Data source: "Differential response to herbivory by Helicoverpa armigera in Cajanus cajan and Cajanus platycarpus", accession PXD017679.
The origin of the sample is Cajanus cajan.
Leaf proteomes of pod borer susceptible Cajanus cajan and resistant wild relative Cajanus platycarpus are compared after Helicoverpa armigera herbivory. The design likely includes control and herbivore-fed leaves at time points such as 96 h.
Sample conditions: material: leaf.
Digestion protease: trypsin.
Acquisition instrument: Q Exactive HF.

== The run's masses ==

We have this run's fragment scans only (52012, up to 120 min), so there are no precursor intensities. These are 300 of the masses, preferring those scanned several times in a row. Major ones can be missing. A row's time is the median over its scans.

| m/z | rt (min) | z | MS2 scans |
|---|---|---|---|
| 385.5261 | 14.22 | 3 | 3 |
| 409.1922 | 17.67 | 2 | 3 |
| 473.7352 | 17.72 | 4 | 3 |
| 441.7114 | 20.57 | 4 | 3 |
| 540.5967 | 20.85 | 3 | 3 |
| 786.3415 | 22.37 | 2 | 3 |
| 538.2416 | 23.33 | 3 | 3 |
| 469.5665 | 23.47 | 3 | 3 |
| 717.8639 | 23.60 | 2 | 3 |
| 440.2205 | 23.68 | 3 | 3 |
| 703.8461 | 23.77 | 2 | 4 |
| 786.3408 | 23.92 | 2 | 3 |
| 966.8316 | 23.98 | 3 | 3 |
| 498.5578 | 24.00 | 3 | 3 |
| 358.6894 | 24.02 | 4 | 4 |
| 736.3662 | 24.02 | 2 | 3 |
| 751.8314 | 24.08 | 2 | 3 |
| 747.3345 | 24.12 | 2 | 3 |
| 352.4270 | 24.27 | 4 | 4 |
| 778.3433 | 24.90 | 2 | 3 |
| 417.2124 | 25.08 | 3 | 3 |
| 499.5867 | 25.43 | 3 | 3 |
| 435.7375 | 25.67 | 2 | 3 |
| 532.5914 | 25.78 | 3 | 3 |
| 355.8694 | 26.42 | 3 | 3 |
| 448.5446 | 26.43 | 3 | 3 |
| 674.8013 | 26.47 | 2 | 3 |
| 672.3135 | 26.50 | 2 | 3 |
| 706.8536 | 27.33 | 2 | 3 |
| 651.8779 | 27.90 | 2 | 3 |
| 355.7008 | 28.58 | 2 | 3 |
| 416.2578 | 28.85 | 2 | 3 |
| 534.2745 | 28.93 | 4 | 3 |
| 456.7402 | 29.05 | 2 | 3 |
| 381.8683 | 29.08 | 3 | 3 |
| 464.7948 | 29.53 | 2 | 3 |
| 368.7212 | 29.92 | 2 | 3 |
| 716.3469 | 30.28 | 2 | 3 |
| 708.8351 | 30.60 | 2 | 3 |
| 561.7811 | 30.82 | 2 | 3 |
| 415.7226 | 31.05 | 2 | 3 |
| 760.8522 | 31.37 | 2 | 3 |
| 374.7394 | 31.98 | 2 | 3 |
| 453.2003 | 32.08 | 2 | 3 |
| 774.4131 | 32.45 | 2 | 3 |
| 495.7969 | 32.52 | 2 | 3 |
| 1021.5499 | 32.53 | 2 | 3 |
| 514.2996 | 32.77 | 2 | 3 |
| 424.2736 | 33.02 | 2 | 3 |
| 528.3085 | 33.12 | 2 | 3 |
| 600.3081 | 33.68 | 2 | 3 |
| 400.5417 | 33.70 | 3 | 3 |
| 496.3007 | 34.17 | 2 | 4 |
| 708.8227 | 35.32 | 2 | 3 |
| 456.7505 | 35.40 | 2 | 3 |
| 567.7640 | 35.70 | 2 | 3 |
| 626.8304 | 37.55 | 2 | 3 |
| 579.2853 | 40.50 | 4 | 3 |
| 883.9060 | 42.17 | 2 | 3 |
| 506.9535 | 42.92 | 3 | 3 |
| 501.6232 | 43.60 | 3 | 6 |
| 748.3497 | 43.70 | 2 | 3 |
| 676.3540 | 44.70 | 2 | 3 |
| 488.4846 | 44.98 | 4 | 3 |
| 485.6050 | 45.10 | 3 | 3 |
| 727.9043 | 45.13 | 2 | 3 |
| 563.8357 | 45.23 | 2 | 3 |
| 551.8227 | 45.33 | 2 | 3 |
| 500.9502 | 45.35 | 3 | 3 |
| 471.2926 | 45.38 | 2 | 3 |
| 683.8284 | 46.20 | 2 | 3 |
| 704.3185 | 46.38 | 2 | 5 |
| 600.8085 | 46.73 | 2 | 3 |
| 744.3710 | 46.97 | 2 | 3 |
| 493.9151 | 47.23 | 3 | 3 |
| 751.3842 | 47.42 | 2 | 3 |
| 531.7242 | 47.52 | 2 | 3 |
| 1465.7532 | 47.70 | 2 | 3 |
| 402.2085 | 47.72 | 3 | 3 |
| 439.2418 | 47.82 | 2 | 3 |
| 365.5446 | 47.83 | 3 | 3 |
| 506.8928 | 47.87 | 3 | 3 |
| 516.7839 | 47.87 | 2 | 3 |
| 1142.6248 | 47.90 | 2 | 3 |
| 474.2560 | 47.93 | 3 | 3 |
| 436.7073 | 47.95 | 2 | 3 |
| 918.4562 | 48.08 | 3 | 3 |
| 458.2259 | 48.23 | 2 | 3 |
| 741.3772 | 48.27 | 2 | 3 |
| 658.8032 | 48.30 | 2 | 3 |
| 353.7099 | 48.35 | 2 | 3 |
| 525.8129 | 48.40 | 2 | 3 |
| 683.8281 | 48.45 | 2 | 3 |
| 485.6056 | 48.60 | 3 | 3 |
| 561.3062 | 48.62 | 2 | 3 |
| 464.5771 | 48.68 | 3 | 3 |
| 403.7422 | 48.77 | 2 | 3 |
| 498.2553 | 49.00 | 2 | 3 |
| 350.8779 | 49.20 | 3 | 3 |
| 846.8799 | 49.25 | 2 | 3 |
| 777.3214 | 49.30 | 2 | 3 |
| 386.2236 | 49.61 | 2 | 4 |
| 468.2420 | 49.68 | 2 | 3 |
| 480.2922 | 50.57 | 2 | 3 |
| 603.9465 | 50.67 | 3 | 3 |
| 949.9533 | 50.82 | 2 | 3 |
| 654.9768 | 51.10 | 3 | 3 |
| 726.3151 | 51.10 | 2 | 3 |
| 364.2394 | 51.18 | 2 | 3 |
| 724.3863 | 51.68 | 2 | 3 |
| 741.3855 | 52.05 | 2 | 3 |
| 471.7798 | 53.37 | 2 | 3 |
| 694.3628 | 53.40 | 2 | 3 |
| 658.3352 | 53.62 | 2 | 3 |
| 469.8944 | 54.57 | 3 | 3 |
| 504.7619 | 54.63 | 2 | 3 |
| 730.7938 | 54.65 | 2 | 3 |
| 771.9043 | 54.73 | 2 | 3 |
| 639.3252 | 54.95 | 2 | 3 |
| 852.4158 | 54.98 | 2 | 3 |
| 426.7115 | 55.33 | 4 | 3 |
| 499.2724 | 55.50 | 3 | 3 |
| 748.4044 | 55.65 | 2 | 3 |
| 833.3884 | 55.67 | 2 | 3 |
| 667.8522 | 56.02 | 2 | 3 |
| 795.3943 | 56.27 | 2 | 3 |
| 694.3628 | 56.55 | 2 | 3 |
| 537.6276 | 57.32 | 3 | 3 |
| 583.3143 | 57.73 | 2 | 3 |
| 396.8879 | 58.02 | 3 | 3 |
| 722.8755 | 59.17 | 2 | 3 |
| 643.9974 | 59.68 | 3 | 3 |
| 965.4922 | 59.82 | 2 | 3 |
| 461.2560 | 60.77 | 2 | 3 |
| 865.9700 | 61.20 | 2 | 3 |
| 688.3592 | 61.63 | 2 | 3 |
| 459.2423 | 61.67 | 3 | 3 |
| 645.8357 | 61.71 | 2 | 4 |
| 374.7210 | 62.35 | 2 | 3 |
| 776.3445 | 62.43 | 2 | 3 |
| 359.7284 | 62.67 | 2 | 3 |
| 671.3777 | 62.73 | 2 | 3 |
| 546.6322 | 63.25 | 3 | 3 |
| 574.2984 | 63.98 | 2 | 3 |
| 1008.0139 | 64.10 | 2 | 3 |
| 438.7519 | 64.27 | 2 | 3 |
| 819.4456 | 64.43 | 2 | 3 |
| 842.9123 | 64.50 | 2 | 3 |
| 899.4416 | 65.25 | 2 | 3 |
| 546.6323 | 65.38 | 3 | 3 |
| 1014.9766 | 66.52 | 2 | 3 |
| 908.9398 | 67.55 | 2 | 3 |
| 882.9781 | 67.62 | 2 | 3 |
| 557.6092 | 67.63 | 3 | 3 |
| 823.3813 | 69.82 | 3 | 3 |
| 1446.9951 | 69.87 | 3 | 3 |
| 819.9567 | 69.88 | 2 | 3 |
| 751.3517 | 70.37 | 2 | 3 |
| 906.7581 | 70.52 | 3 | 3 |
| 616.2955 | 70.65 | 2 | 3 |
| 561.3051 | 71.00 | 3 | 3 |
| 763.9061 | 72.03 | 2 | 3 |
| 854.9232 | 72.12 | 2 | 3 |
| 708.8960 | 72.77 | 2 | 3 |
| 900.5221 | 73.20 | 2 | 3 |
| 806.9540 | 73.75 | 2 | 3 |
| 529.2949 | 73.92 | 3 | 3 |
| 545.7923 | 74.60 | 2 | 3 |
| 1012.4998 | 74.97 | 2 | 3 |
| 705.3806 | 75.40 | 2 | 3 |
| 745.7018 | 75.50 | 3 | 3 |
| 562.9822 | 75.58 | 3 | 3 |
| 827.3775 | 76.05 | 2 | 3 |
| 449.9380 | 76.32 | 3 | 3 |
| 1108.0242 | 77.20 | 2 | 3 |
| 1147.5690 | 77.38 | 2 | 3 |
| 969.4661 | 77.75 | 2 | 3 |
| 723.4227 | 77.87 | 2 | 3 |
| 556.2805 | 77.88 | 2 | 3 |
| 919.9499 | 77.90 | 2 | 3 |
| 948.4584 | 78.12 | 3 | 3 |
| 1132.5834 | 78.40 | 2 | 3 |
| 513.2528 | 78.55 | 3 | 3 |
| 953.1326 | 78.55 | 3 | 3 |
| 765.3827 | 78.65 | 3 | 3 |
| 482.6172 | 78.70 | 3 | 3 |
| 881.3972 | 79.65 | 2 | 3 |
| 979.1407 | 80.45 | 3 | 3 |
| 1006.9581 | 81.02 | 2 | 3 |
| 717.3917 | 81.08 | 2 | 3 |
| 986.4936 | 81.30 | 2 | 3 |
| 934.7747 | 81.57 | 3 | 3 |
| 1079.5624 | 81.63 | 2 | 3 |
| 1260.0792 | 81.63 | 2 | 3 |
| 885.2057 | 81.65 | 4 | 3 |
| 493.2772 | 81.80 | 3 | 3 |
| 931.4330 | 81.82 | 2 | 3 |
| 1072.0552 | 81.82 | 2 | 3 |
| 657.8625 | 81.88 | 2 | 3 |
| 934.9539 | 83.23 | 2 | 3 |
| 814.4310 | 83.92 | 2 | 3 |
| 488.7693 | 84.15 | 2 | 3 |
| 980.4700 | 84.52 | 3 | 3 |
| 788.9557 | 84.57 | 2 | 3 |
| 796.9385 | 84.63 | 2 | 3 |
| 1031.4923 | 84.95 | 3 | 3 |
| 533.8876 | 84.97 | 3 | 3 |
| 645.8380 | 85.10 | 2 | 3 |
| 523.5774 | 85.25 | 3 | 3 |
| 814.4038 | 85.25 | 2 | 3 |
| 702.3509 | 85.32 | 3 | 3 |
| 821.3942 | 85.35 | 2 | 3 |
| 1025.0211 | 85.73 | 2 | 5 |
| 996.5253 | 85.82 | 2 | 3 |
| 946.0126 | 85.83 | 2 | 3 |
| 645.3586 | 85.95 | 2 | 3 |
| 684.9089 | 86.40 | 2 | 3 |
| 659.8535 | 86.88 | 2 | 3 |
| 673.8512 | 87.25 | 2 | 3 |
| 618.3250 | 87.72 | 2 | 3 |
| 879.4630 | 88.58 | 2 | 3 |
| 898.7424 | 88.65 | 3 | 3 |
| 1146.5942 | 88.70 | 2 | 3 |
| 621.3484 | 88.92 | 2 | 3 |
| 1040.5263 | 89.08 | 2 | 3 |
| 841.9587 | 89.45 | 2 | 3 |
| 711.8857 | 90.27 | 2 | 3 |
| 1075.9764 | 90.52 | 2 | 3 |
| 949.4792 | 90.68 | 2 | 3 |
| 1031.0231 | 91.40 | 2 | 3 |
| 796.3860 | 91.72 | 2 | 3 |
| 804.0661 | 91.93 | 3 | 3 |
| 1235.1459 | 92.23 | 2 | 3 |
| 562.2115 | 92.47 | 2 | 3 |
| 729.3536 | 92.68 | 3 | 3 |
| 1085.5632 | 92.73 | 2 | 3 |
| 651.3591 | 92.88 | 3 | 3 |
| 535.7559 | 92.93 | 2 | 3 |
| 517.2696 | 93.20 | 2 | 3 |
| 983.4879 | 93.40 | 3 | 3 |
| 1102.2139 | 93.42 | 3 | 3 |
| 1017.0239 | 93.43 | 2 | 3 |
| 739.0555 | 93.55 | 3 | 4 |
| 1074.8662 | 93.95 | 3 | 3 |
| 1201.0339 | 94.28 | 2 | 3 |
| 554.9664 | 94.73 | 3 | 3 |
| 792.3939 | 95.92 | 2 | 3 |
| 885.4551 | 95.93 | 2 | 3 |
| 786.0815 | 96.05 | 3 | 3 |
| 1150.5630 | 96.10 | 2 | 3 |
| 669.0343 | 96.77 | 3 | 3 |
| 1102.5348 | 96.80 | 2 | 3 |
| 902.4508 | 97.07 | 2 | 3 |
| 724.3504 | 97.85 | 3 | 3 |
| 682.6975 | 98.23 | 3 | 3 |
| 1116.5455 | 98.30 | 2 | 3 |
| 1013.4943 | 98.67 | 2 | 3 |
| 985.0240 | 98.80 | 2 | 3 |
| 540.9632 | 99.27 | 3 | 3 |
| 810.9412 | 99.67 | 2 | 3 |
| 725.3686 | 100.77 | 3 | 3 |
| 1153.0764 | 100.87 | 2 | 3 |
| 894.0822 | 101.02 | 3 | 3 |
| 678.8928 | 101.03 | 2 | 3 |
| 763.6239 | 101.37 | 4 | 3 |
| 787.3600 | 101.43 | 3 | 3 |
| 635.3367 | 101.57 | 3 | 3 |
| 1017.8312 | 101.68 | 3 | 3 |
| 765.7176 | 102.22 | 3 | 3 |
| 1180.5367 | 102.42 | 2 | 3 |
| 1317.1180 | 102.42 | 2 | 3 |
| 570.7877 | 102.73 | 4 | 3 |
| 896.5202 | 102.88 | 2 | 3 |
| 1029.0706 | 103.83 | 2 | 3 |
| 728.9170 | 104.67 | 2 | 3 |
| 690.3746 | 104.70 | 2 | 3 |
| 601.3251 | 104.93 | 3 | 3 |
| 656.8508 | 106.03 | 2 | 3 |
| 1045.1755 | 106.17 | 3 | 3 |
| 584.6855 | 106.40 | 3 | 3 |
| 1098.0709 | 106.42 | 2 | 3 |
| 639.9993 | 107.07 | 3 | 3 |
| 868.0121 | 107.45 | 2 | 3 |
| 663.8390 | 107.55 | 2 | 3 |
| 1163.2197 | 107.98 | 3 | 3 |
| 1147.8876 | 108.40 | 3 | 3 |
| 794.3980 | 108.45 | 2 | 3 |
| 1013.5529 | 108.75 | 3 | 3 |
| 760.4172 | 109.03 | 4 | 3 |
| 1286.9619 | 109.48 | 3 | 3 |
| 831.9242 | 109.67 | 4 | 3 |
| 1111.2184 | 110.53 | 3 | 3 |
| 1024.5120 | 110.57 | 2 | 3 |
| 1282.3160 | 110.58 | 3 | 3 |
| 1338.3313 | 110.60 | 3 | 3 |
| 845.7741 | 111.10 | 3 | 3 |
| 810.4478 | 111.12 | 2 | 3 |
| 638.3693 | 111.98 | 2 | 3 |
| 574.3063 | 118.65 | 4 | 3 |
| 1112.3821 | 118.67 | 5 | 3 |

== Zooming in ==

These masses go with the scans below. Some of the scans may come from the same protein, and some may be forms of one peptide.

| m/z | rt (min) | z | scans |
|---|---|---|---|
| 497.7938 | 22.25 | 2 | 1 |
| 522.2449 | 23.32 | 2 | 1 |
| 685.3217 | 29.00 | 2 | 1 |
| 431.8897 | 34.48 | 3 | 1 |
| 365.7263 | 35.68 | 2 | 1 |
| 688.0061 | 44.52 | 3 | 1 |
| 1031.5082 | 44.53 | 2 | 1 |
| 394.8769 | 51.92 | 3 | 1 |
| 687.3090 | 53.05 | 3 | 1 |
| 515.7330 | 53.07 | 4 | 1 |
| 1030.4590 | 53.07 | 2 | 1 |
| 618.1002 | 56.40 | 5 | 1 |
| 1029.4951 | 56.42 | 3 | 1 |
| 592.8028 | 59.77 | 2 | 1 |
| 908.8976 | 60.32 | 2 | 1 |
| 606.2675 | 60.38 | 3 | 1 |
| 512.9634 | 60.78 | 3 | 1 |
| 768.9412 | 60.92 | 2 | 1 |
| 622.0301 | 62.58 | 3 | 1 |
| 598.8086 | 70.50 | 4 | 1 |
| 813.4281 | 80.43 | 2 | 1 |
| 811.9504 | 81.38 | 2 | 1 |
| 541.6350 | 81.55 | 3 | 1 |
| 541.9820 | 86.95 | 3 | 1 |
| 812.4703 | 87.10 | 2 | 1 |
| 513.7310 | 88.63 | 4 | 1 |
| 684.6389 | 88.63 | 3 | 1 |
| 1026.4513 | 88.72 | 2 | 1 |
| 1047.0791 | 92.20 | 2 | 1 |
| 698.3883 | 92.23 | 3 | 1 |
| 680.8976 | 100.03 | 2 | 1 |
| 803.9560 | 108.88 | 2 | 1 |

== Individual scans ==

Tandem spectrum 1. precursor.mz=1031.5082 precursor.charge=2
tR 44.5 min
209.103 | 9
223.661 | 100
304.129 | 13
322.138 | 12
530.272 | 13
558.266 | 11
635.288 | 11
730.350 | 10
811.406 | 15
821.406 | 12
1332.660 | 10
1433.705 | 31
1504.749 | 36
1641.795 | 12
Fragment ions: 635.288 y5, 1332.660 y11, 1433.705 y12, 1504.749 y13, 1641.795 y14, 821.406 y14++, 322.138 b3, 558.266 b5, 730.350 b7, 304.129 b3-H2O, 811.406 b8-H2O, 530.272 a5, 209.103 internal HA
Call: GYTVHATVQNLKDEEETK
Probability correct: 90%
Other contenders: nothing close

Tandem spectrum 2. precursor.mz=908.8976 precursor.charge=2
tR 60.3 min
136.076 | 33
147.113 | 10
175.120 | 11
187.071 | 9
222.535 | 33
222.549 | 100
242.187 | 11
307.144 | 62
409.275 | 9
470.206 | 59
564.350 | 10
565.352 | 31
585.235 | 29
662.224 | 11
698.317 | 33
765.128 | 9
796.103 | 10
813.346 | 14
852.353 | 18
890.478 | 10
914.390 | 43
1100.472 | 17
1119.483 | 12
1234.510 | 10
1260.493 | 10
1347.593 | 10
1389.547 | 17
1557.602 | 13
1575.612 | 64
Fragment ions: 147.113 y1, 307.144 y2, 470.206 y3, 585.235 y4, 698.317 y5, 813.346 y6, 914.390 y7, 1100.472 y8, 1260.493 y9, 1389.547 y10, 1575.612 y12, 852.353 y13++, 242.187 b2, 1119.483 b9, 1347.593 b11, 1557.602 y12-H2O, 187.071 internal GE, 136.076 immonium Y
Call: IKGEEC(cam)WTDLDYC(cam)K
Probability correct: 99%
Other contenders: nothing close

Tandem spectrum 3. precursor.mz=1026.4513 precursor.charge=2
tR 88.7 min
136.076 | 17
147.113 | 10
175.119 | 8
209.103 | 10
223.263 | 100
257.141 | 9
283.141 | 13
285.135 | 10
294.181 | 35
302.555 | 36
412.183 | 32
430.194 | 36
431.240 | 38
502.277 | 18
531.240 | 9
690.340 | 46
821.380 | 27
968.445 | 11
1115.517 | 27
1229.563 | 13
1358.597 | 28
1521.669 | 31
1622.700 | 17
Fragment ions: 147.113 y1, 294.181 y2, 431.240 y3, 502.277 y4, 690.340 y6, 821.380 y7, 968.445 y8, 1115.517 y9, 1229.563 y10, 1358.597 y11, 1521.669 y12, 1622.700 y13, 430.194 b4, 531.240 b5, 283.141 b3-H2O, 412.183 b4-H2O, 209.103 internal AH, 257.141 internal HF-CO, 285.135 internal HF, 136.076 immonium Y
Call: GDKETYENFFMGMAHFK
Probability correct: 99%
Other contenders: nothing close

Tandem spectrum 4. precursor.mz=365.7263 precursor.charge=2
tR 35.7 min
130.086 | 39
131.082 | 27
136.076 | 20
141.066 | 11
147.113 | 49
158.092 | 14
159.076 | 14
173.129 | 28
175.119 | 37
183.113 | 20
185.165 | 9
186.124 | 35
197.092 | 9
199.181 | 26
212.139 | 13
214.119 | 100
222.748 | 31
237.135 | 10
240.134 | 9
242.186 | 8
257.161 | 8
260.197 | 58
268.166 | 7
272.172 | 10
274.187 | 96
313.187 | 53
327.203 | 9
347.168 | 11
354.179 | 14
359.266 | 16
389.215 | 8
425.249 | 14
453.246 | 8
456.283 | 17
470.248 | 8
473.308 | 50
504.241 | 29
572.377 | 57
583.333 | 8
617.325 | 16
Fragment ions: 147.113 y1, 260.197 y2, 359.266 y3, 473.308 y4, 572.377 y5, 159.076 b2, 130.086 y1-NH3, 242.186 y2-H2O, 456.283 y4-NH3, 141.066 b2-H2O, 240.134 b3-H2O, 354.179 b4-H2O, 453.246 b5-H2O, 131.082 a2, 313.187 internal VNV, 327.203 internal NVL
Call: GTVNVLK
Probability correct: 98%
Other contenders: nothing close

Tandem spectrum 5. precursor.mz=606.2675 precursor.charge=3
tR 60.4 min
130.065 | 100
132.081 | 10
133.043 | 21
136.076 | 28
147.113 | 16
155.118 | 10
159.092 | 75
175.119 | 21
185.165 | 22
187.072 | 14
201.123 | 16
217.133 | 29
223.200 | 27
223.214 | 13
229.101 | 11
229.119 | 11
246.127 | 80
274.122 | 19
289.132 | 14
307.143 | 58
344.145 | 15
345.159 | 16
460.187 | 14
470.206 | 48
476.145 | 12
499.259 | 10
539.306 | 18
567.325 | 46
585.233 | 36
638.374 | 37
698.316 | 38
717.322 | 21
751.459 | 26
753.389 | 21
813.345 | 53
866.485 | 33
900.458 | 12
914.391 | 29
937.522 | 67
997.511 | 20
Same neutral mass as scan 2, in a different charge state and at about the same time. The peaks in common include scan 2's y1, y2, y3, y4, y5, y6 and y7.
Fragment ions: 147.113 y1, 307.143 y2, 470.206 y3, 585.233 y4, 698.316 y5, 813.345 y6, 914.391 y7, 717.322 b6, 289.132 y2-H2O, 344.145 internal DLD, 476.145 internal GEEC(cam), 133.043 immonium C(cam), 136.076 immonium Y, 159.092 immonium W
Call: IKGEEC(cam)WTDLDYC(cam)K
Probability correct: 99%
Other contenders: nothing close
Another precursor seems to contribute: C(cam)LADIVINHR, 2+, precursor 605.82. Ions: 175.119 y1, 274.122 b2, 345.159 b3, 460.187 b4, 539.306 y4, 638.374 y5, 751.459 y6, 866.485 y7, 937.522 y8

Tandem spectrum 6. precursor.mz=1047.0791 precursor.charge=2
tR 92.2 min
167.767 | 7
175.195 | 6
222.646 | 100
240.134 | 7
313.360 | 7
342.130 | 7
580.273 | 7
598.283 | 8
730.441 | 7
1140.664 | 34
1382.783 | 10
Fragment ions: 730.441 y7, 1140.664 y11, 1382.783 y13, 342.130 b3, 598.283 b5, 580.273 b5-H2O
Call: DPEKQILEPAIEGTVNVLK
Probability correct: 90%
Other contenders: nothing close

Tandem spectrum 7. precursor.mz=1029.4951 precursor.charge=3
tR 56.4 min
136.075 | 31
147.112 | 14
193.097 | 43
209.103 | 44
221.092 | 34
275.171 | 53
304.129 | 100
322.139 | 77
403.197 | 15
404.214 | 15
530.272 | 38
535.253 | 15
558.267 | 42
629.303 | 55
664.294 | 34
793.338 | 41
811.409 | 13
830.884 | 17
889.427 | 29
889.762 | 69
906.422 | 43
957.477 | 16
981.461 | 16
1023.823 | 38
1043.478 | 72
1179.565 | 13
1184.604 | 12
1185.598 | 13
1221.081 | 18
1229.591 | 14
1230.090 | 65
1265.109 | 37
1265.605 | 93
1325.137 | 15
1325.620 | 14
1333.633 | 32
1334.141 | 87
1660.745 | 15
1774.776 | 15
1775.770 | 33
Relative to scan 1, this peptide measures about 1024.46 Da heavier. Shared peaks include scan 1's b3 and b5. Shifted by that mass, divided by the ion's charge: scan 1's y14++ to 1333.633 (y23++ here).
Fragment ions: 147.112 y1, 275.171 y3, 404.214 y4, 535.253 y5, 664.294 y6, 793.338 y7, 906.422 y8, 1043.478 y9, 1774.776 y15, 1229.591 y21++, 1265.109 y22++, 1333.633 y23++, 221.092 b2, 322.139 b3, 558.267 b5, 629.303 b6, 957.477 b9, 1184.604 b11, 1221.081 y21-NH3++, 304.129 b3-H2O, 403.197 b4-H2O, 811.409 b8-H2O, 193.097 a2, 530.272 a5, 1023.823 precursor-NH3+++, 209.103 internal HA, 136.075 immonium Y, 1185.598 b11 isotope, 1265.605 y22++ isotope, 1334.141 y23++ isotope
Call: GYTVHATVQNLKDEEETKHLEEMEGAK
Probability correct: 99%
Other contenders: nothing close

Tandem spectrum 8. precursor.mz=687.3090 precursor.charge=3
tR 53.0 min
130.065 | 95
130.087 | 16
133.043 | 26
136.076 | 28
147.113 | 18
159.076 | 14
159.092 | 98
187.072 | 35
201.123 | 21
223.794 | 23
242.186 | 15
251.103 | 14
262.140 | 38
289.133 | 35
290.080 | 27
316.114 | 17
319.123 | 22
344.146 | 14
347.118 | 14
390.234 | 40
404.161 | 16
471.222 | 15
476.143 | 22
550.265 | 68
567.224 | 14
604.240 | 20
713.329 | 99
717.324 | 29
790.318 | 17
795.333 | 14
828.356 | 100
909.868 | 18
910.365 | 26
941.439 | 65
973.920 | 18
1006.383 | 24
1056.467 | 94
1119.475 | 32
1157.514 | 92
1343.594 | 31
Relative to scan 5, this peptide measures about 243.12 Da heavier. Shared peaks include that scan's b6 and y1. Moved by the same mass: scan 5's y2 to 550.265 (y4 here), y3 to 713.329 (y5 here), y4 to 828.356 (y6 here), y5 to 941.439 (y7 here), y6 to 1056.467 (y8 here).
Fragment ions: 147.113 y1, 262.140 y2, 390.234 y3, 550.265 y4, 713.329 y5, 828.356 y6, 941.439 y7, 471.222 y7++, 1056.467 y8, 1157.514 y9, 1343.594 y10, 909.868 y14++, 973.920 y15++, 242.186 b2, 717.324 b6, 1119.475 b9, 130.087 y1-NH3, 159.076 internal GE-CO, 187.072 internal GE, 289.133 internal C(cam)K, 290.080 internal EC(cam), 316.114 internal GEE, 319.123 internal C(cam)W-CO, 344.146 internal DLD, 347.118 internal C(cam)W, 404.161 internal C(cam)KD, 476.143 internal GEEC(cam), 567.224 internal DYC(cam)K, 133.043 immonium C(cam), 136.076 immonium Y, 159.092 immonium W, 910.365 y14++ isotope
Call: IKGEEC(cam)WTDLDYC(cam)KDK
Probability correct: 99%
Other contenders: nothing close

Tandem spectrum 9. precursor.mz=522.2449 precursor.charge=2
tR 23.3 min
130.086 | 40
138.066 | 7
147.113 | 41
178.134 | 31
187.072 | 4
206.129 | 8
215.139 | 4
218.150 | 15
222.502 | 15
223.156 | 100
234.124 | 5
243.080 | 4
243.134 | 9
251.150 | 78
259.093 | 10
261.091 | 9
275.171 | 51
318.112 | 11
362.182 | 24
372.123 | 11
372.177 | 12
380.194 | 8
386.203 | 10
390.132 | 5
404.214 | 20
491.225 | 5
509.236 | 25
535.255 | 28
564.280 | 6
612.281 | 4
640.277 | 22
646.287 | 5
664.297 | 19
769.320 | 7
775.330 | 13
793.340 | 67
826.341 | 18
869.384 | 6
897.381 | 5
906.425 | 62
Compared with scan 7, this peptide measures about 2042.99 Da lighter. The peaks in common include that scan's y1, y3, y4, y5, y6, y7 and y8.
Fragment ions: 147.113 y1, 218.150 y2, 275.171 y3, 404.214 y4, 535.255 y5, 664.297 y6, 793.340 y7, 906.425 y8, 251.150 b2, 380.194 b3, 509.236 b4, 640.277 b5, 769.320 b6, 826.341 b7, 897.381 b8, 130.086 y1-NH3, 386.203 y4-H2O, 646.287 y6-H2O, 775.330 y7-H2O, 362.182 b3-H2O, 491.225 b4-H2O, 223.156 a2, 612.281 a5, 869.384 a8, 187.072 internal EG, 215.139 internal LE-CO, 243.080 internal EM-H2O, 243.134 internal LE, 259.093 internal EE, 261.091 internal EM, 318.112 internal MEG, 372.123 internal EEM-H2O, 372.177 internal LEE, 390.132 internal EEM
Call: HLEEMEGAK
Probability correct: 99%
Other contenders: nothing close

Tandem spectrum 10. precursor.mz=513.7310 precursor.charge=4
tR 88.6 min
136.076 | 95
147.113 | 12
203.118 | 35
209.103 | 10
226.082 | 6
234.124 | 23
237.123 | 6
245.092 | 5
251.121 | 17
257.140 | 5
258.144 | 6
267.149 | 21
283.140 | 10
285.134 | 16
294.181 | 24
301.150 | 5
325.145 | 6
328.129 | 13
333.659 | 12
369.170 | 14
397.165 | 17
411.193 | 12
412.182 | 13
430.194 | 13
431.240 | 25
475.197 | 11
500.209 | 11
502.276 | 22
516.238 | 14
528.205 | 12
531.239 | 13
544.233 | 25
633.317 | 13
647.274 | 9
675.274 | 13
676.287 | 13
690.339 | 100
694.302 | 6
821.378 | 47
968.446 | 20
The same neutral mass as scan 3, in a different charge state and at about the same time. Shared peaks include scan 3's b5, y1, y2, y3, y4, y6, y7 and y8.
Fragment ions: 147.113 y1, 294.181 y2, 431.240 y3, 502.276 y4, 633.317 y5, 690.339 y6, 821.378 y7, 411.193 y7++, 968.446 y8, 301.150 b3, 430.194 b4, 531.239 b5, 694.302 b6, 283.140 b3-H2O, 676.287 b6-H2O, 209.103 internal AH, 257.140 internal HF-CO, 258.144 internal KE, 285.134 internal HF, 397.165 internal GMAH, 136.076 immonium Y
Call: GDKETYENFFMGMAHFK
Probability correct: 99%
Other contenders: nothing close

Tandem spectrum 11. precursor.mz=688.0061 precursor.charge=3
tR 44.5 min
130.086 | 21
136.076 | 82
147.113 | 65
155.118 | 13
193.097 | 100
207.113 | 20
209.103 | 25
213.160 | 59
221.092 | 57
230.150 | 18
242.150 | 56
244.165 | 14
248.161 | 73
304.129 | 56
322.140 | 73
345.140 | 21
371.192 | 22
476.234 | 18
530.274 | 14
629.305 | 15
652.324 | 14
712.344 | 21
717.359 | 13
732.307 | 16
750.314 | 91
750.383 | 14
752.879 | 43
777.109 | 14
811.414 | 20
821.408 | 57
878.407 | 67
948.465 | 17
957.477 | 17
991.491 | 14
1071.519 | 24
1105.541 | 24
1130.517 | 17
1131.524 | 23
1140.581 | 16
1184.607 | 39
Compared with scan 7, the neutral mass is about 1024.47 Da lighter. Shared peaks include scan 7's b2, b3, b6, b9, b11 and y1. Shifted by that mass, divided by the ion's charge: that scan's y15 to 750.314 (y6 here), y21++ to 717.359 (y12++ here), y22++ to 752.879 (y13++ here), y23++ to 821.408 (y14++ here).
Fragment ions: 147.113 y1, 248.161 y2, 750.314 y6, 878.407 y7, 991.491 y8, 1105.541 y9, 717.359 y12++, 752.879 y13++, 821.408 y14++, 221.092 b2, 322.140 b3, 629.305 b6, 957.477 b9, 1071.519 b10, 1184.607 b11, 130.086 y1-NH3, 230.150 y2-H2O, 732.307 y6-H2O, 304.129 b3-H2O, 712.344 b7-H2O, 811.414 b8-H2O, 193.097 a2, 209.103 internal HA, 136.076 immonium Y
Call: GYTVHATVQNLKDEEETK
Probability correct: 99%
Other contenders: nothing close

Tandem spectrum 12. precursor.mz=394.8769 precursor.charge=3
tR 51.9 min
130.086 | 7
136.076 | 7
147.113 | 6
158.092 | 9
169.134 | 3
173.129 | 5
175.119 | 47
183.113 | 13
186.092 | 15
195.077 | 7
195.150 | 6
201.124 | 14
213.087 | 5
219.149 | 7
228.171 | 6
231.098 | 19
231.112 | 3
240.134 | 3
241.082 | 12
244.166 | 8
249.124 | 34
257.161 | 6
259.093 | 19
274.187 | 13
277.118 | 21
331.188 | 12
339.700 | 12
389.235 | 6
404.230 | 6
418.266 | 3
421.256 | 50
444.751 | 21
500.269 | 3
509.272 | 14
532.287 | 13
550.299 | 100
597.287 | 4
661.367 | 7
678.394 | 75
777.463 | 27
Fragment ions: 175.119 y1, 274.187 y2, 421.256 y3, 550.299 y4, 678.394 y5, 339.700 y5++, 777.463 y6, 389.235 y6++, 277.118 b2, 158.092 y1-NH3, 257.161 y2-NH3, 404.230 y3-NH3, 532.287 y4-H2O, 661.367 y5-NH3, 331.188 y5-NH3++, 444.751 y7-H2O++, 509.272 y8-H2O++, 249.124 a2, 228.171 internal VK, 231.098 internal EE-CO, 241.082 internal EE-H2O, 259.093 internal EE
Call: FEEVKEFVR
Probability correct: 99%
Other contenders: nothing close

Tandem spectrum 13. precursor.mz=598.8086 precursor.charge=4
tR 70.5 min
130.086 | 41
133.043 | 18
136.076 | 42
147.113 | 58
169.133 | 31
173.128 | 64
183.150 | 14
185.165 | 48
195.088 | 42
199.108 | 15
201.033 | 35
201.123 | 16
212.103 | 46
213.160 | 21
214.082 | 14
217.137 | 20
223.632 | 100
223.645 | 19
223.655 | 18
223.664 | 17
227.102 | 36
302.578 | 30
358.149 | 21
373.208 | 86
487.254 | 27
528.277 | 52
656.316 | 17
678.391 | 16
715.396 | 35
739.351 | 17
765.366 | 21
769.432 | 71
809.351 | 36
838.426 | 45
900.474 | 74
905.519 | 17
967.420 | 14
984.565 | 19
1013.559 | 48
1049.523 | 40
Fragment ions: 147.113 y1, 373.208 y3, 715.396 y6, 900.474 y8, 1013.559 y9, 130.086 y1-NH3, 133.043 immonium C(cam)
Call: GC(cam)SGVIHLAC(cam)PNIIGQVKDPEK
Probability correct: 60%
Other contenders: nothing close

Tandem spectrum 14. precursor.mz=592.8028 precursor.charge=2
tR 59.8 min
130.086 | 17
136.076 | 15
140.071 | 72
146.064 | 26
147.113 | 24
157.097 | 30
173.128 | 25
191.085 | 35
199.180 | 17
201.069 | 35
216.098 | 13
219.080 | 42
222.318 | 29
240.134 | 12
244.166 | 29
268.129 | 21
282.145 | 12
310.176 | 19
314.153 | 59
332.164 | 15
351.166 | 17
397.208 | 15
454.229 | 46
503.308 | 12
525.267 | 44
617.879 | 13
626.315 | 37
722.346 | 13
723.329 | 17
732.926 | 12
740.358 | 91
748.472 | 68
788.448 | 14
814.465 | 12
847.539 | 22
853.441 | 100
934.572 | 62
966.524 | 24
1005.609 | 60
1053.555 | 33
Fragment ions: 147.113 y1, 310.176 y2, 397.208 y3, 454.229 y4, 525.267 y5, 626.315 y6, 740.358 y7, 853.441 y8, 966.524 y9, 1053.555 y10, 219.080 b2, 332.164 b3, 130.086 y1-NH3, 722.346 y7-H2O, 723.329 y7-NH3, 201.069 b2-H2O, 314.153 b3-H2O, 191.085 a2, 216.098 internal NT, 136.076 immonium Y
Call: MSILNTAGSYK
Probability correct: 99%
Other contenders: nothing close

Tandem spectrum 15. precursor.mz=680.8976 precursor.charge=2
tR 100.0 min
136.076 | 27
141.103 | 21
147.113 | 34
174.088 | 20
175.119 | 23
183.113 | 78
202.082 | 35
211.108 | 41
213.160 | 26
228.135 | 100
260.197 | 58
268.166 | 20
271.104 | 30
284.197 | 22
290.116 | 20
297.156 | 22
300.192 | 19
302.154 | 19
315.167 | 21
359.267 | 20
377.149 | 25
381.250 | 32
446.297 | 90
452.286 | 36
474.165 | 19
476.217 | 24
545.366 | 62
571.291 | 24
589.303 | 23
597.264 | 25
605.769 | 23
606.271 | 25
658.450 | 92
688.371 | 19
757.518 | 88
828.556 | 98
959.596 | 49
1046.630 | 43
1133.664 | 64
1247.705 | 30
Fragment ions: 147.113 y1, 260.197 y2, 359.267 y3, 446.297 y4, 545.366 y5, 658.450 y6, 757.518 y7, 828.556 y8, 959.596 y9, 1046.630 y10, 1133.664 y11, 1247.705 y12, 228.135 b2, 315.167 b3, 211.108 b2-NH3, 297.156 b3-H2O, 174.088 internal NS-CO, 202.082 internal NS, 213.160 internal VL, 284.197 internal AVL, 290.116 internal SMA, 300.192 internal LVS, 302.154 internal MAV, 377.149 internal SSMA
Call: INSSMAVLVSVLK
Probability correct: 99%
Other contenders: nothing close

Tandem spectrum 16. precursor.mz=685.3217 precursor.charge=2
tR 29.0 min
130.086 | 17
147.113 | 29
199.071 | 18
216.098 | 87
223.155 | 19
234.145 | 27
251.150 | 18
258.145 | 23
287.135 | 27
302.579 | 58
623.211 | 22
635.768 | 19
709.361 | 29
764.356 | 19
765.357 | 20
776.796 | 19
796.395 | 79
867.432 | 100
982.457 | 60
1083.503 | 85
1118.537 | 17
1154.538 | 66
Fragment ions: 709.361 y6, 796.395 y7, 867.432 y8, 982.457 y9, 1083.503 y10, 1154.538 y11, 216.098 b2, 287.135 b3, 199.071 b2-NH3
Call: TNATDASGNTVYR
Probability correct: 99%
Other contenders: nothing close

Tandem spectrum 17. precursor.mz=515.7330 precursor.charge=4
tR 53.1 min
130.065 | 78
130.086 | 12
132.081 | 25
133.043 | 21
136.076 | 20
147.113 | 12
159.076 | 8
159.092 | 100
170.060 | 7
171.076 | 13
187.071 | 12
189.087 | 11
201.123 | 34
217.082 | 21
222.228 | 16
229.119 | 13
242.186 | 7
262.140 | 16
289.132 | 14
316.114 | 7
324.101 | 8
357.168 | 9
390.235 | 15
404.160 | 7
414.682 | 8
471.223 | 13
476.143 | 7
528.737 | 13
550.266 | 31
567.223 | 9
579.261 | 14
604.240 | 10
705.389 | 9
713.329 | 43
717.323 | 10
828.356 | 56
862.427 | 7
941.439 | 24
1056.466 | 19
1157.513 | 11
The same neutral mass as scan 8, at another charge and at about the same time. Shared peaks include that scan's y3, y4, y5, y6, y7, y7++, y8 and y9.
Fragment ions: 147.113 y1, 262.140 y2, 390.235 y3, 550.266 y4, 713.329 y5, 357.168 y5++, 828.356 y6, 414.682 y6++, 941.439 y7, 471.223 y7++, 1056.466 y8, 528.737 y8++, 1157.513 y9, 579.261 y9++, 242.186 b2, 717.323 b6, 130.086 y1-NH3, 159.076 internal GE-CO, 187.071 internal GE, 189.087 internal TD-CO, 201.123 internal DL-CO, 217.082 internal TD, 229.119 internal DL, 289.132 internal C(cam)K, 316.114 internal GEE, 324.101 internal YC(cam), 404.160 internal C(cam)KD, 476.143 internal GEEC(cam), 567.223 internal DYC(cam)K, 133.043 immonium C(cam), 136.076 immonium Y, 159.092 immonium W
Call: IKGEEC(cam)WTDLDYC(cam)KDK
Probability correct: 99%
Other contenders: nothing close

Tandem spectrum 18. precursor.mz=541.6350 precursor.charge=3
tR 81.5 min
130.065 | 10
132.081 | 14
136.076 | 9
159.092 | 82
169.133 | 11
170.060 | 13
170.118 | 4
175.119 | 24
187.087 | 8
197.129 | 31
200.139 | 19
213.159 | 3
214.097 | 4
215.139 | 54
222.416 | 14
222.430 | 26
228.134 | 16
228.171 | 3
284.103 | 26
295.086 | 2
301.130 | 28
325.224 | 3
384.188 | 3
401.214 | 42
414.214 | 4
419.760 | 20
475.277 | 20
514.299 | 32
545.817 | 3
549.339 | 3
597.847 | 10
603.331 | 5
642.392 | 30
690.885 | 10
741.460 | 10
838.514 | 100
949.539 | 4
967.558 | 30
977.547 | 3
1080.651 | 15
Fragment ions: 175.119 y1, 401.214 y3, 514.299 y4, 642.392 y5, 741.460 y6, 838.514 y7, 419.760 y7++, 967.558 y8, 1080.651 y9, 597.847 y10++, 690.885 y11++, 384.188 y3-NH3, 949.539 y8-H2O, 475.277 y8-H2O++, 603.331 b10-NH3++, 215.139 a2, 169.133 internal PV-CO, 197.129 internal PV, 200.139 internal NI-CO, 228.134 internal NI, 228.171 internal VK, 301.130 internal WN, 325.224 internal PVK, 414.214 internal IWN, 159.092 immonium W
Call: EIWNIEPVKLPER
Probability correct: 99%
Other contenders: nothing close

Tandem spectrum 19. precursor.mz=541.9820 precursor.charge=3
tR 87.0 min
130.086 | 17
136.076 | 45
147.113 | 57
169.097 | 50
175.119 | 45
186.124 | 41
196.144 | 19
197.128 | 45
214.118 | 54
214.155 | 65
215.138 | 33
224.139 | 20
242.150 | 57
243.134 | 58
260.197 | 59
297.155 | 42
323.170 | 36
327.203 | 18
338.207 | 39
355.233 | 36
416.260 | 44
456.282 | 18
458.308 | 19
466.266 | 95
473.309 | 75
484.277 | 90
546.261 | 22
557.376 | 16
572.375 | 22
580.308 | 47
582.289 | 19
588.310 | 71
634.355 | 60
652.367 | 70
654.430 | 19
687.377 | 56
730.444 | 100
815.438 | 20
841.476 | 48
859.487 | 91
Against scan 4, the neutral mass is about 893.49 Da heavier. Shared peaks include scan 4's y1, y2, y4 and y5.
Fragment ions: 147.113 y1, 260.197 y2, 473.309 y4, 572.375 y5, 730.444 y7, 859.487 y8, 242.150 b2, 355.233 b3, 484.277 b4, 652.367 b6, 130.086 y1-NH3, 456.282 y4-NH3, 841.476 y8-H2O, 224.139 b2-H2O, 338.207 b3-NH3, 466.266 b4-H2O, 634.355 b6-H2O, 214.155 a2, 169.097 internal PA, 186.124 internal VN-CO, 214.118 internal VN, 215.138 internal LE-CO, 243.134 internal LE, 327.203 internal NVL
Call: QILEPAIEGTVNVLK
Probability correct: 99%
Other contenders: nothing close

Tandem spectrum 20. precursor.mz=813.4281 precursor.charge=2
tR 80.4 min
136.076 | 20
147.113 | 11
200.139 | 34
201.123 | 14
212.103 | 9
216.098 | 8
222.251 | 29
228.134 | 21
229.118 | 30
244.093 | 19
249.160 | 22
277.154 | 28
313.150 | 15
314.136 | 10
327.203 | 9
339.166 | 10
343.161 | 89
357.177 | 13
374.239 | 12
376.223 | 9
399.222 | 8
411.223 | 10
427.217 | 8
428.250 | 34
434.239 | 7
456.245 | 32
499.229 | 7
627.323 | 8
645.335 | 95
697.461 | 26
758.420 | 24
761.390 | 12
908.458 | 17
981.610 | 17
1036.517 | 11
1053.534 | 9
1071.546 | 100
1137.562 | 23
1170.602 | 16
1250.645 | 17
Fragment ions: 761.390 y7, 908.458 y8, 1036.517 y9, 1137.562 y10, 1250.645 y11, 277.154 b2, 376.223 b3, 249.160 a2, 136.076 immonium Y
Call: IYVLTQFNSASLNR
Probability correct: 85%
Other contenders: nothing close

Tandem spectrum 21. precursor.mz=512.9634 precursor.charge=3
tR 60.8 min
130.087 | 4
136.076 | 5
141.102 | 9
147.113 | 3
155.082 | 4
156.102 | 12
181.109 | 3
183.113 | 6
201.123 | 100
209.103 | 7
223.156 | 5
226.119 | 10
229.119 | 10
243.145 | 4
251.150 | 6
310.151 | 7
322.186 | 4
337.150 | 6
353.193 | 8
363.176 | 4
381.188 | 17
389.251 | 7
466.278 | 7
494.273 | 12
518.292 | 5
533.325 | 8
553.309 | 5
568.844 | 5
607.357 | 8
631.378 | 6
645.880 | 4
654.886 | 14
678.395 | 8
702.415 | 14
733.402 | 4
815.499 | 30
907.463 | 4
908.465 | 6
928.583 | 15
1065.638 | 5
Fragment ions: 147.113 y1, 389.251 y3, 518.292 y4, 631.378 y5, 702.415 y6, 815.499 y7, 928.583 y8, 1065.638 y9, 533.325 y9++, 568.844 y10++, 654.886 y12++, 229.119 b2, 130.087 y1-NH3, 645.880 y12-H2O++, 201.123 a2, 181.109 internal AH-CO, 209.103 internal AH, 223.156 internal HI-CO, 243.145 internal NK, 251.150 internal HI, 310.151 internal TAH, 322.186 internal AHI, 381.188 internal ATAH
Call: DIATAHILALENKK
Probability correct: 99%
Other contenders: nothing close

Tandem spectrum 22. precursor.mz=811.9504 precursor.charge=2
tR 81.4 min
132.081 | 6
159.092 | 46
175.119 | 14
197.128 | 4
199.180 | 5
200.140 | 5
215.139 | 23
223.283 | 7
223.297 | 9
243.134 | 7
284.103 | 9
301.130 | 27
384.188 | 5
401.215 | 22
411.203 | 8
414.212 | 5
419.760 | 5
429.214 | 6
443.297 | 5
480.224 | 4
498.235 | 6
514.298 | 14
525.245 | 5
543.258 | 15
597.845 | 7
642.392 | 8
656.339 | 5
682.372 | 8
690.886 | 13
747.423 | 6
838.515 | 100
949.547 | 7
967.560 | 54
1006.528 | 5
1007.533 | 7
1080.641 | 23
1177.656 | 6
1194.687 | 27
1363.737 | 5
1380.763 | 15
The same neutral mass as scan 18, at another charge and at about the same time. Recurring here: that scan's y4, y5, y7, y7++, y8, y9, y10++ and y11++.
Fragment ions: 175.119 y1, 401.215 y3, 514.298 y4, 642.392 y5, 838.515 y7, 419.760 y7++, 967.560 y8, 1080.641 y9, 1194.687 y10, 597.845 y10++, 1380.763 y11, 690.886 y11++, 747.423 y12++, 243.134 b2, 429.214 b3, 543.258 b4, 656.339 b5, 384.188 y3-NH3, 949.547 y8-H2O, 1177.656 y10-NH3, 1363.737 y11-NH3, 682.372 y11-NH3++, 411.203 b3-H2O, 525.245 b4-H2O, 215.139 a2, 197.128 internal PV, 301.130 internal WN, 414.212 internal IWN, 159.092 immonium W
Call: EIWNIEPVKLPER
Probability correct: 99%
Other contenders: nothing close

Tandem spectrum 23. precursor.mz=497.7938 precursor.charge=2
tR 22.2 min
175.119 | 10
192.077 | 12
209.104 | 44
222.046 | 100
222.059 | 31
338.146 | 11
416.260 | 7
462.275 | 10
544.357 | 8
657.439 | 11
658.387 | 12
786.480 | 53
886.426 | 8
Fragment ions: 544.357 y5, 657.439 y6, 786.480 y7, 462.275 y8++, 209.104 b2, 338.146 b3
Call: AHEIAGLRK
Probability correct: 99%
Other contenders: nothing close

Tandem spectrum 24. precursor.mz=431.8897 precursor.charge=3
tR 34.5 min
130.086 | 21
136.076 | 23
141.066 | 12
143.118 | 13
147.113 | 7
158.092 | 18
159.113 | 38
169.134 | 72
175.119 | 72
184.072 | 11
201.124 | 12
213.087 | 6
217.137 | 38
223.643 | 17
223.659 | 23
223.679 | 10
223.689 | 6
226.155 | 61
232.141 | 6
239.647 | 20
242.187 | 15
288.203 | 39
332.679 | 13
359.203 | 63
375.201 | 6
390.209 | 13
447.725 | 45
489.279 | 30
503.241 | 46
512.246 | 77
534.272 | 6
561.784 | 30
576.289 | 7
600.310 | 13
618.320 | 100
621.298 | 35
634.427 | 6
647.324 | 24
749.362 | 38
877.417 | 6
Fragment ions: no ion series assigned
Call: not identified

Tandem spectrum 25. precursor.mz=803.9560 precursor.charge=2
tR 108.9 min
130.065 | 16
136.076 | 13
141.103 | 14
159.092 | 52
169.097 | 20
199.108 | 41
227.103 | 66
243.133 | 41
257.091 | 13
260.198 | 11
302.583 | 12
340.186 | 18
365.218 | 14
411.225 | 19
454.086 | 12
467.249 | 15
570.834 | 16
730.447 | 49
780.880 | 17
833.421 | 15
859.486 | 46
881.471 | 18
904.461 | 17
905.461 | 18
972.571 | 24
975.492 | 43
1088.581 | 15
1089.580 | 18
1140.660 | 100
Compared with scan 19, this peptide measures about 17.03 Da lighter. Shared peaks include scan 19's y2, y7 and y8. Moved by the same mass: scan 19's b4 to 467.249.
Fragment ions: 260.198 y2, 730.447 y7, 859.486 y8, 972.571 y9, 1140.660 y11, 570.834 y11++, 467.249 b4, 340.186 internal LEP, 411.225 internal LEPA
Call: (pyro)-QILEPAIEGTVNVLK
Probability correct: 90%
Other contenders: nothing close

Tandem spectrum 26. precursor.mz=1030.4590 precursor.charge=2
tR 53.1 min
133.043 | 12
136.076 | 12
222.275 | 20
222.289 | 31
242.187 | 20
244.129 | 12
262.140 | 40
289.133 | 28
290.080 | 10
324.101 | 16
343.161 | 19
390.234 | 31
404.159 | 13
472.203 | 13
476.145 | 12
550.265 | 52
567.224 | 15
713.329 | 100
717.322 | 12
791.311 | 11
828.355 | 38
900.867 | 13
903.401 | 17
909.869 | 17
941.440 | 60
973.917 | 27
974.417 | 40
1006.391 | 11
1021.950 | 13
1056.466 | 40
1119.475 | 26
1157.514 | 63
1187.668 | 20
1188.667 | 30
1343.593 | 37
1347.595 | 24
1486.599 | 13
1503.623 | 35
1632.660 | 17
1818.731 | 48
The same neutral mass as scan 17, in a different charge state and at about the same time. The peaks in common include that scan's y2, y3, y4, y5, y6, y7, y8 and y9.
Fragment ions: 262.140 y2, 390.234 y3, 550.265 y4, 713.329 y5, 828.355 y6, 941.440 y7, 1056.466 y8, 1157.514 y9, 1343.593 y10, 1503.623 y11, 1632.660 y12, 1818.731 y14, 909.869 y14++, 973.917 y15++, 242.187 b2, 717.322 b6, 903.401 b7, 1119.475 b9, 1347.595 b11, 244.129 y2-H2O, 1486.599 y11-NH3, 900.867 y14-H2O++, 1021.950 precursor-NH3++, 289.133 internal C(cam)K, 290.080 internal EC(cam), 324.101 internal YC(cam), 404.159 internal C(cam)KD, 476.145 internal GEEC(cam), 567.224 internal DYC(cam)K, 133.043 immonium C(cam), 136.076 immonium Y, 974.417 y15++ isotope
Call: IKGEEC(cam)WTDLDYC(cam)KDK
Probability correct: 99%
Other contenders: nothing close

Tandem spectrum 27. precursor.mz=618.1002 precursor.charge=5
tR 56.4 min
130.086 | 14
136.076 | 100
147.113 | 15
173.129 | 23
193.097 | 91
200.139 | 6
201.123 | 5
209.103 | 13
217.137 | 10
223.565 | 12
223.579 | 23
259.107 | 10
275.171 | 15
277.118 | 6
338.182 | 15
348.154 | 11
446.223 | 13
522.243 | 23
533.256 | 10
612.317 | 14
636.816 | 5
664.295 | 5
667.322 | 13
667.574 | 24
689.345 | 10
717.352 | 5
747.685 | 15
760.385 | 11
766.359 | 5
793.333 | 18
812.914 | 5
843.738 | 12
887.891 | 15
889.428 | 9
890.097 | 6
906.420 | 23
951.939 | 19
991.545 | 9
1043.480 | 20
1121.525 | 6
Same neutral mass as scan 7, at another charge and at about the same time. Recurring here: that scan's y1, y3, y6, y7, y8 and y9.
Fragment ions: 147.113 y1, 275.171 y3, 664.295 y6, 793.333 y7, 906.420 y8, 1043.480 y9, 522.243 y9++, 636.816 y11++, 887.891 y15++, 951.939 y16++, 843.738 y22+++, 889.428 y23+++, 130.086 y1-NH3, 200.139 y2-H2O, 201.123 y2-NH3, 193.097 a2, 209.103 internal HA, 338.182 internal TVH, 136.076 immonium Y
Call: GYTVHATVQNLKDEEETKHLEEMEGAK
Probability correct: 90%
Other contenders: nothing close

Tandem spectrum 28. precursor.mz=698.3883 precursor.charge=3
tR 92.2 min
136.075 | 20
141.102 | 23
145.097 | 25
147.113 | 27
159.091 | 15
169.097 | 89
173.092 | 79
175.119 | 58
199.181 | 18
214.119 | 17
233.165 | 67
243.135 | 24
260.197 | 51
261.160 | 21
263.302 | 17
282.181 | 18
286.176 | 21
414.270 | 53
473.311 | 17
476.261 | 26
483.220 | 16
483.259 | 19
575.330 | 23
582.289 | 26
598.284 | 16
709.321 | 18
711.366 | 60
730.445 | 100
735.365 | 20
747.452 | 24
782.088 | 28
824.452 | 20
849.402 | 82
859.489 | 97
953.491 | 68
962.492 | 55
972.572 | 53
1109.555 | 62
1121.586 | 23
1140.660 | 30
The same neutral mass as scan 6, at another charge and at about the same time. Shared peaks include scan 6's b5, y7 and y11.
Fragment ions: 147.113 y1, 260.197 y2, 473.311 y4, 730.445 y7, 859.489 y8, 972.572 y9, 1140.660 y11, 598.284 b5, 711.366 b6, 824.452 b7, 953.491 b8, 1121.586 b10, 282.181 internal PAI, 483.259 internal PEKQ
Call: DPEKQILEPAIEGTVNVLK
Probability correct: 99%
Other contenders: nothing close

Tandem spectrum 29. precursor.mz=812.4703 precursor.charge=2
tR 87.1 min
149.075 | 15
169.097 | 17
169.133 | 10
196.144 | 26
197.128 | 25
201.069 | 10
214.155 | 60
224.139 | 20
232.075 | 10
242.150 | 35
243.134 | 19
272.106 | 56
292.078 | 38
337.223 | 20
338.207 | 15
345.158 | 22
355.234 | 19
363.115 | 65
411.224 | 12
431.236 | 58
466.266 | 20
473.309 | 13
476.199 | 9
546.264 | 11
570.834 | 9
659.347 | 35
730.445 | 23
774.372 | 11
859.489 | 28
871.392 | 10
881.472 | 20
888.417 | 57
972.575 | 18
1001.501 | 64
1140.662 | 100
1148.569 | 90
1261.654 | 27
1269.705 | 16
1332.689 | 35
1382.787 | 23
The same neutral mass as scan 19, at another charge and at about the same time. Recurring here: scan 19's b2, b3, y4, y7 and y8.
Fragment ions: 473.309 y4, 730.445 y7, 859.489 y8, 972.575 y9, 1140.662 y11, 570.834 y11++, 1269.705 y12, 1382.787 y13, 242.150 b2, 355.234 b3, 224.139 b2-H2O, 337.223 b3-H2O, 338.207 b3-NH3, 466.266 b4-H2O, 214.155 a2, 411.224 internal LEPA
Call: QILEPAIEGTVNVLK
Probability correct: 99%
Other contenders: nothing close
Another precursor seems to contribute: MC(cam)ALFINDLDAGAGR, 2+, precursor 812.38. Ions: 292.078 b2, 363.115 b3, 431.236 y5, 476.199 b4, 546.264 y6, 659.347 y7, 774.372 y8, 888.417 y9, 1001.501 y10, 1148.569 y11, 1261.654 y12, 1332.689 y13

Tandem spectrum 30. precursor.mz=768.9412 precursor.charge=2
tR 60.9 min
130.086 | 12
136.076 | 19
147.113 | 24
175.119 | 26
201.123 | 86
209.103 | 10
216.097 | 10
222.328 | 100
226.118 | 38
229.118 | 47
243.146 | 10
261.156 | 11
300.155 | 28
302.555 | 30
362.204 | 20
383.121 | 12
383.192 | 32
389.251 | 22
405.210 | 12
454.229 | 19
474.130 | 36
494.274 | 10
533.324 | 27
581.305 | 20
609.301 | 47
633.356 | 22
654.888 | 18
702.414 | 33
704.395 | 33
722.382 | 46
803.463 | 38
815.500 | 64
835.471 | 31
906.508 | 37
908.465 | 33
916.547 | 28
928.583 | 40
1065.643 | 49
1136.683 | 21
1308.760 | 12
The same neutral mass as scan 21, in a different charge state and at about the same time. Recurring here: scan 21's y1, y3, y6, y7, y8, y9, y9++ and y12++.
Fragment ions: 147.113 y1, 389.251 y3, 702.414 y6, 815.500 y7, 928.583 y8, 1065.643 y9, 533.324 y9++, 1136.683 y10, 1308.760 y12, 654.888 y12++, 229.118 b2, 300.155 b3, 609.301 b6, 722.382 b7, 835.471 b8, 906.508 b9, 130.086 y1-NH3, 383.192 b4-H2O, 454.229 b5-H2O, 201.123 a2, 581.305 a6, 209.103 internal AH, 243.146 internal NK
Call: DIATAHILALENKK
Probability correct: 98%
Other contenders: nothing close

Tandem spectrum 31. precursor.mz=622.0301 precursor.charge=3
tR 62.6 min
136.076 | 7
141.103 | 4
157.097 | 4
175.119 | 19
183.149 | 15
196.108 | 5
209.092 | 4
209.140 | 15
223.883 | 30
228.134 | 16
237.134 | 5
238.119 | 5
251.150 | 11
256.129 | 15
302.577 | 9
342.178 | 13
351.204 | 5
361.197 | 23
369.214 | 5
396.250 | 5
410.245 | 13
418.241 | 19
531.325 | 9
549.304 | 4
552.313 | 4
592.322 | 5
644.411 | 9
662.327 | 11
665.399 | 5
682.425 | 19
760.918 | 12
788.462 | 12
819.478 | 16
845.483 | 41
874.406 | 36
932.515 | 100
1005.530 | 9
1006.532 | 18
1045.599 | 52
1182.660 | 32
Fragment ions: 175.119 y1, 418.241 y4, 531.325 y5, 644.411 y6, 788.462 y8, 845.483 y9, 932.515 y10, 1045.599 y11, 1182.660 y12, 682.425 b6, 819.478 b7, 410.245 b7++, 760.918 y15-NH3++, 552.313 b5-NH3, 665.399 b6-NH3, 157.097 internal GV, 228.134 internal VQ, 251.150 internal IH, 342.178 internal VQN
Call: KVVQNIHLSGGSLLGVSR
Probability correct: 99%
Other contenders: nothing close

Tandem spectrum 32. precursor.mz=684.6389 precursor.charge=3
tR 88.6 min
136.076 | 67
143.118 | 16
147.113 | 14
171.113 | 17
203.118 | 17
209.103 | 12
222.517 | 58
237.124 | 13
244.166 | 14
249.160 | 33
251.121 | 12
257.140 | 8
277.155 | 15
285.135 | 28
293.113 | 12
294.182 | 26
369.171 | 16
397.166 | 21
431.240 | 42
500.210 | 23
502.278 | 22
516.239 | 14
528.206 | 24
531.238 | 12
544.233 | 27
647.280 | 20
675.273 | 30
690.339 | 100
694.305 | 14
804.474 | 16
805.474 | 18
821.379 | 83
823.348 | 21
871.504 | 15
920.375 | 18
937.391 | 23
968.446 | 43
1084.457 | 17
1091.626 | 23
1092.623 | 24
Same neutral mass as scan 10, at another charge and at about the same time. The peaks in common include that scan's b6, y1, y2, y3, y4, y6, y7 and y8.
Fragment ions: 147.113 y1, 294.182 y2, 431.240 y3, 502.278 y4, 690.339 y6, 821.379 y7, 968.446 y8, 531.238 b5, 694.305 b6, 823.348 b7, 937.391 b8, 1084.457 b9, 277.155 y2-NH3, 209.103 internal AH, 257.140 internal HF-CO, 285.135 internal HF, 293.113 internal YE, 397.166 internal GMAH, 136.076 immonium Y
Call: GDKETYENFFMGMAHFK
Probability correct: 99%
Other contenders: nothing close

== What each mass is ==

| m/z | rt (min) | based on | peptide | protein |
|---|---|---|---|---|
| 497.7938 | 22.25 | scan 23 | AHEIAGLRK | Alpha-1,4 glucan phosphorylase (A0A151T017) |
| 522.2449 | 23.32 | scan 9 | HLEEMEGAK | Dihydroflavonol-4-reductase (A0A151UA70) |
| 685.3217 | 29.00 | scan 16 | TNATDASGNTVYR | PFK |
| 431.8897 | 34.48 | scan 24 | unlabelled | - |
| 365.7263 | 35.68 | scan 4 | GTVNVLK | Dihydroflavonol-4-reductase (A0A151UA70) |
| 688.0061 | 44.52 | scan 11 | GYTVHATVQNLKDEEETK | Dihydroflavonol-4-reductase (A0A151UA70) |
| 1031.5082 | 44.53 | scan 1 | GYTVHATVQNLKDEEETK | Dihydroflavonol-4-reductase (A0A151UA70) |
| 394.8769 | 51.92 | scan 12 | FEEVKEFVR | Alpha-1,4 glucan phosphorylase (A0A151T017) |
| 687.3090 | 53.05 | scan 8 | IKGEEC(cam)WTDLDYC(cam)KDK | Dihydroflavonol-4-reductase (A0A151UA70) |
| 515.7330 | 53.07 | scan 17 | IKGEEC(cam)WTDLDYC(cam)KDK | Dihydroflavonol-4-reductase (A0A151UA70) |
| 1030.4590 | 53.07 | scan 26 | IKGEEC(cam)WTDLDYC(cam)KDK | Dihydroflavonol-4-reductase (A0A151UA70) |
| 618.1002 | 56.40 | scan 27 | GYTVHATVQNLKDEEETKHLEEMEGAK | Dihydroflavonol-4-reductase (A0A151UA70) |
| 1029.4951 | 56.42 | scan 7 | GYTVHATVQNLKDEEETKHLEEMEGAK | Dihydroflavonol-4-reductase (A0A151UA70) |
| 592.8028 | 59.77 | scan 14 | MSILNTAGSYK | Alpha-1,4 glucan phosphorylase (A0A151T017) |
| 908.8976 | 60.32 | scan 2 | IKGEEC(cam)WTDLDYC(cam)K | Dihydroflavonol-4-reductase (A0A151UA70) |
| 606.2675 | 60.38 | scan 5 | IKGEEC(cam)WTDLDYC(cam)K | Dihydroflavonol-4-reductase (A0A151UA70) |
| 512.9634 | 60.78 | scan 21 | DIATAHILALENKK | Dihydroflavonol-4-reductase (A0A151UA70) |
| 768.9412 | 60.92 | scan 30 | DIATAHILALENKK | Dihydroflavonol-4-reductase (A0A151UA70) |
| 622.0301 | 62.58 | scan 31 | KVVQNIHLSGGSLLGVSR | PFK |
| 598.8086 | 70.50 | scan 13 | GC(cam)SGVIHLAC(cam)PNIIGQVKDPEK (uncertain) | Dihydroflavonol-4-reductase (A0A151UA70), if the peptide is right |
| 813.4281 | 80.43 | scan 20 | IYVLTQFNSASLNR | Glucose-1-phosphate adenylyltransferase (A0A151U2M6) |
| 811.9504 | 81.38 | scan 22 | EIWNIEPVKLPER | Alpha-1,4 glucan phosphorylase (A0A151T017) |
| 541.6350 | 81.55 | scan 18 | EIWNIEPVKLPER | Alpha-1,4 glucan phosphorylase (A0A151T017) |
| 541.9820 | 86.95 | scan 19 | QILEPAIEGTVNVLK | Dihydroflavonol-4-reductase (A0A151UA70) |
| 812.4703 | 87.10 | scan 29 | QILEPAIEGTVNVLK | Dihydroflavonol-4-reductase (A0A151UA70) |
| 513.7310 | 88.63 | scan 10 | GDKETYENFFMGMAHFK | Dihydroflavonol-4-reductase (A0A151UA70) |
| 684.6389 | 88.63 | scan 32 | GDKETYENFFMGMAHFK | Dihydroflavonol-4-reductase (A0A151UA70) |
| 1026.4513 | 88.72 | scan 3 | GDKETYENFFMGMAHFK | Dihydroflavonol-4-reductase (A0A151UA70) |
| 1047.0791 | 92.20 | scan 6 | DPEKQILEPAIEGTVNVLK | Dihydroflavonol-4-reductase (A0A151UA70) |
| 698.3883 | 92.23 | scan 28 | DPEKQILEPAIEGTVNVLK | Dihydroflavonol-4-reductase (A0A151UA70) |
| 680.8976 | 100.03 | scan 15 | INSSMAVLVSVLK | Dihydroflavonol-4-reductase (A0A151UA70) |
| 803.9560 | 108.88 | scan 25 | (pyro)-QILEPAIEGTVNVLK | Dihydroflavonol-4-reductase (A0A151UA70) |

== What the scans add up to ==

- Scans 1, 2, 3, 4, 5, 6, 7, 8, 9, 10, 11, 15, 17, 19, 21, 25, 26, 27, 28, 29, 30 and 32: 11 peptides of Dihydroflavonol-4-reductase (KK1_020434, A0A151UA70). These scans cover residues 26-52, 92-110, 140-155 and 198-241 of its 321 residues. Scan 13 may belong here too.
- Scans 12, 14, 18, 22 and 23: 4 peptides of Alpha-1,4 glucan phosphorylase (KK1_022782, A0A151T017). These scans cover residues 851-859, 872-880, 937-947 and 960-972 of its 974 residues.
- Scans 16 and 31: 2 peptides of ATP-dependent 6-phosphofructokinase (PFK, A0A151TGX9). These scans cover residues 219-236 and 401-413 of its 520 residues.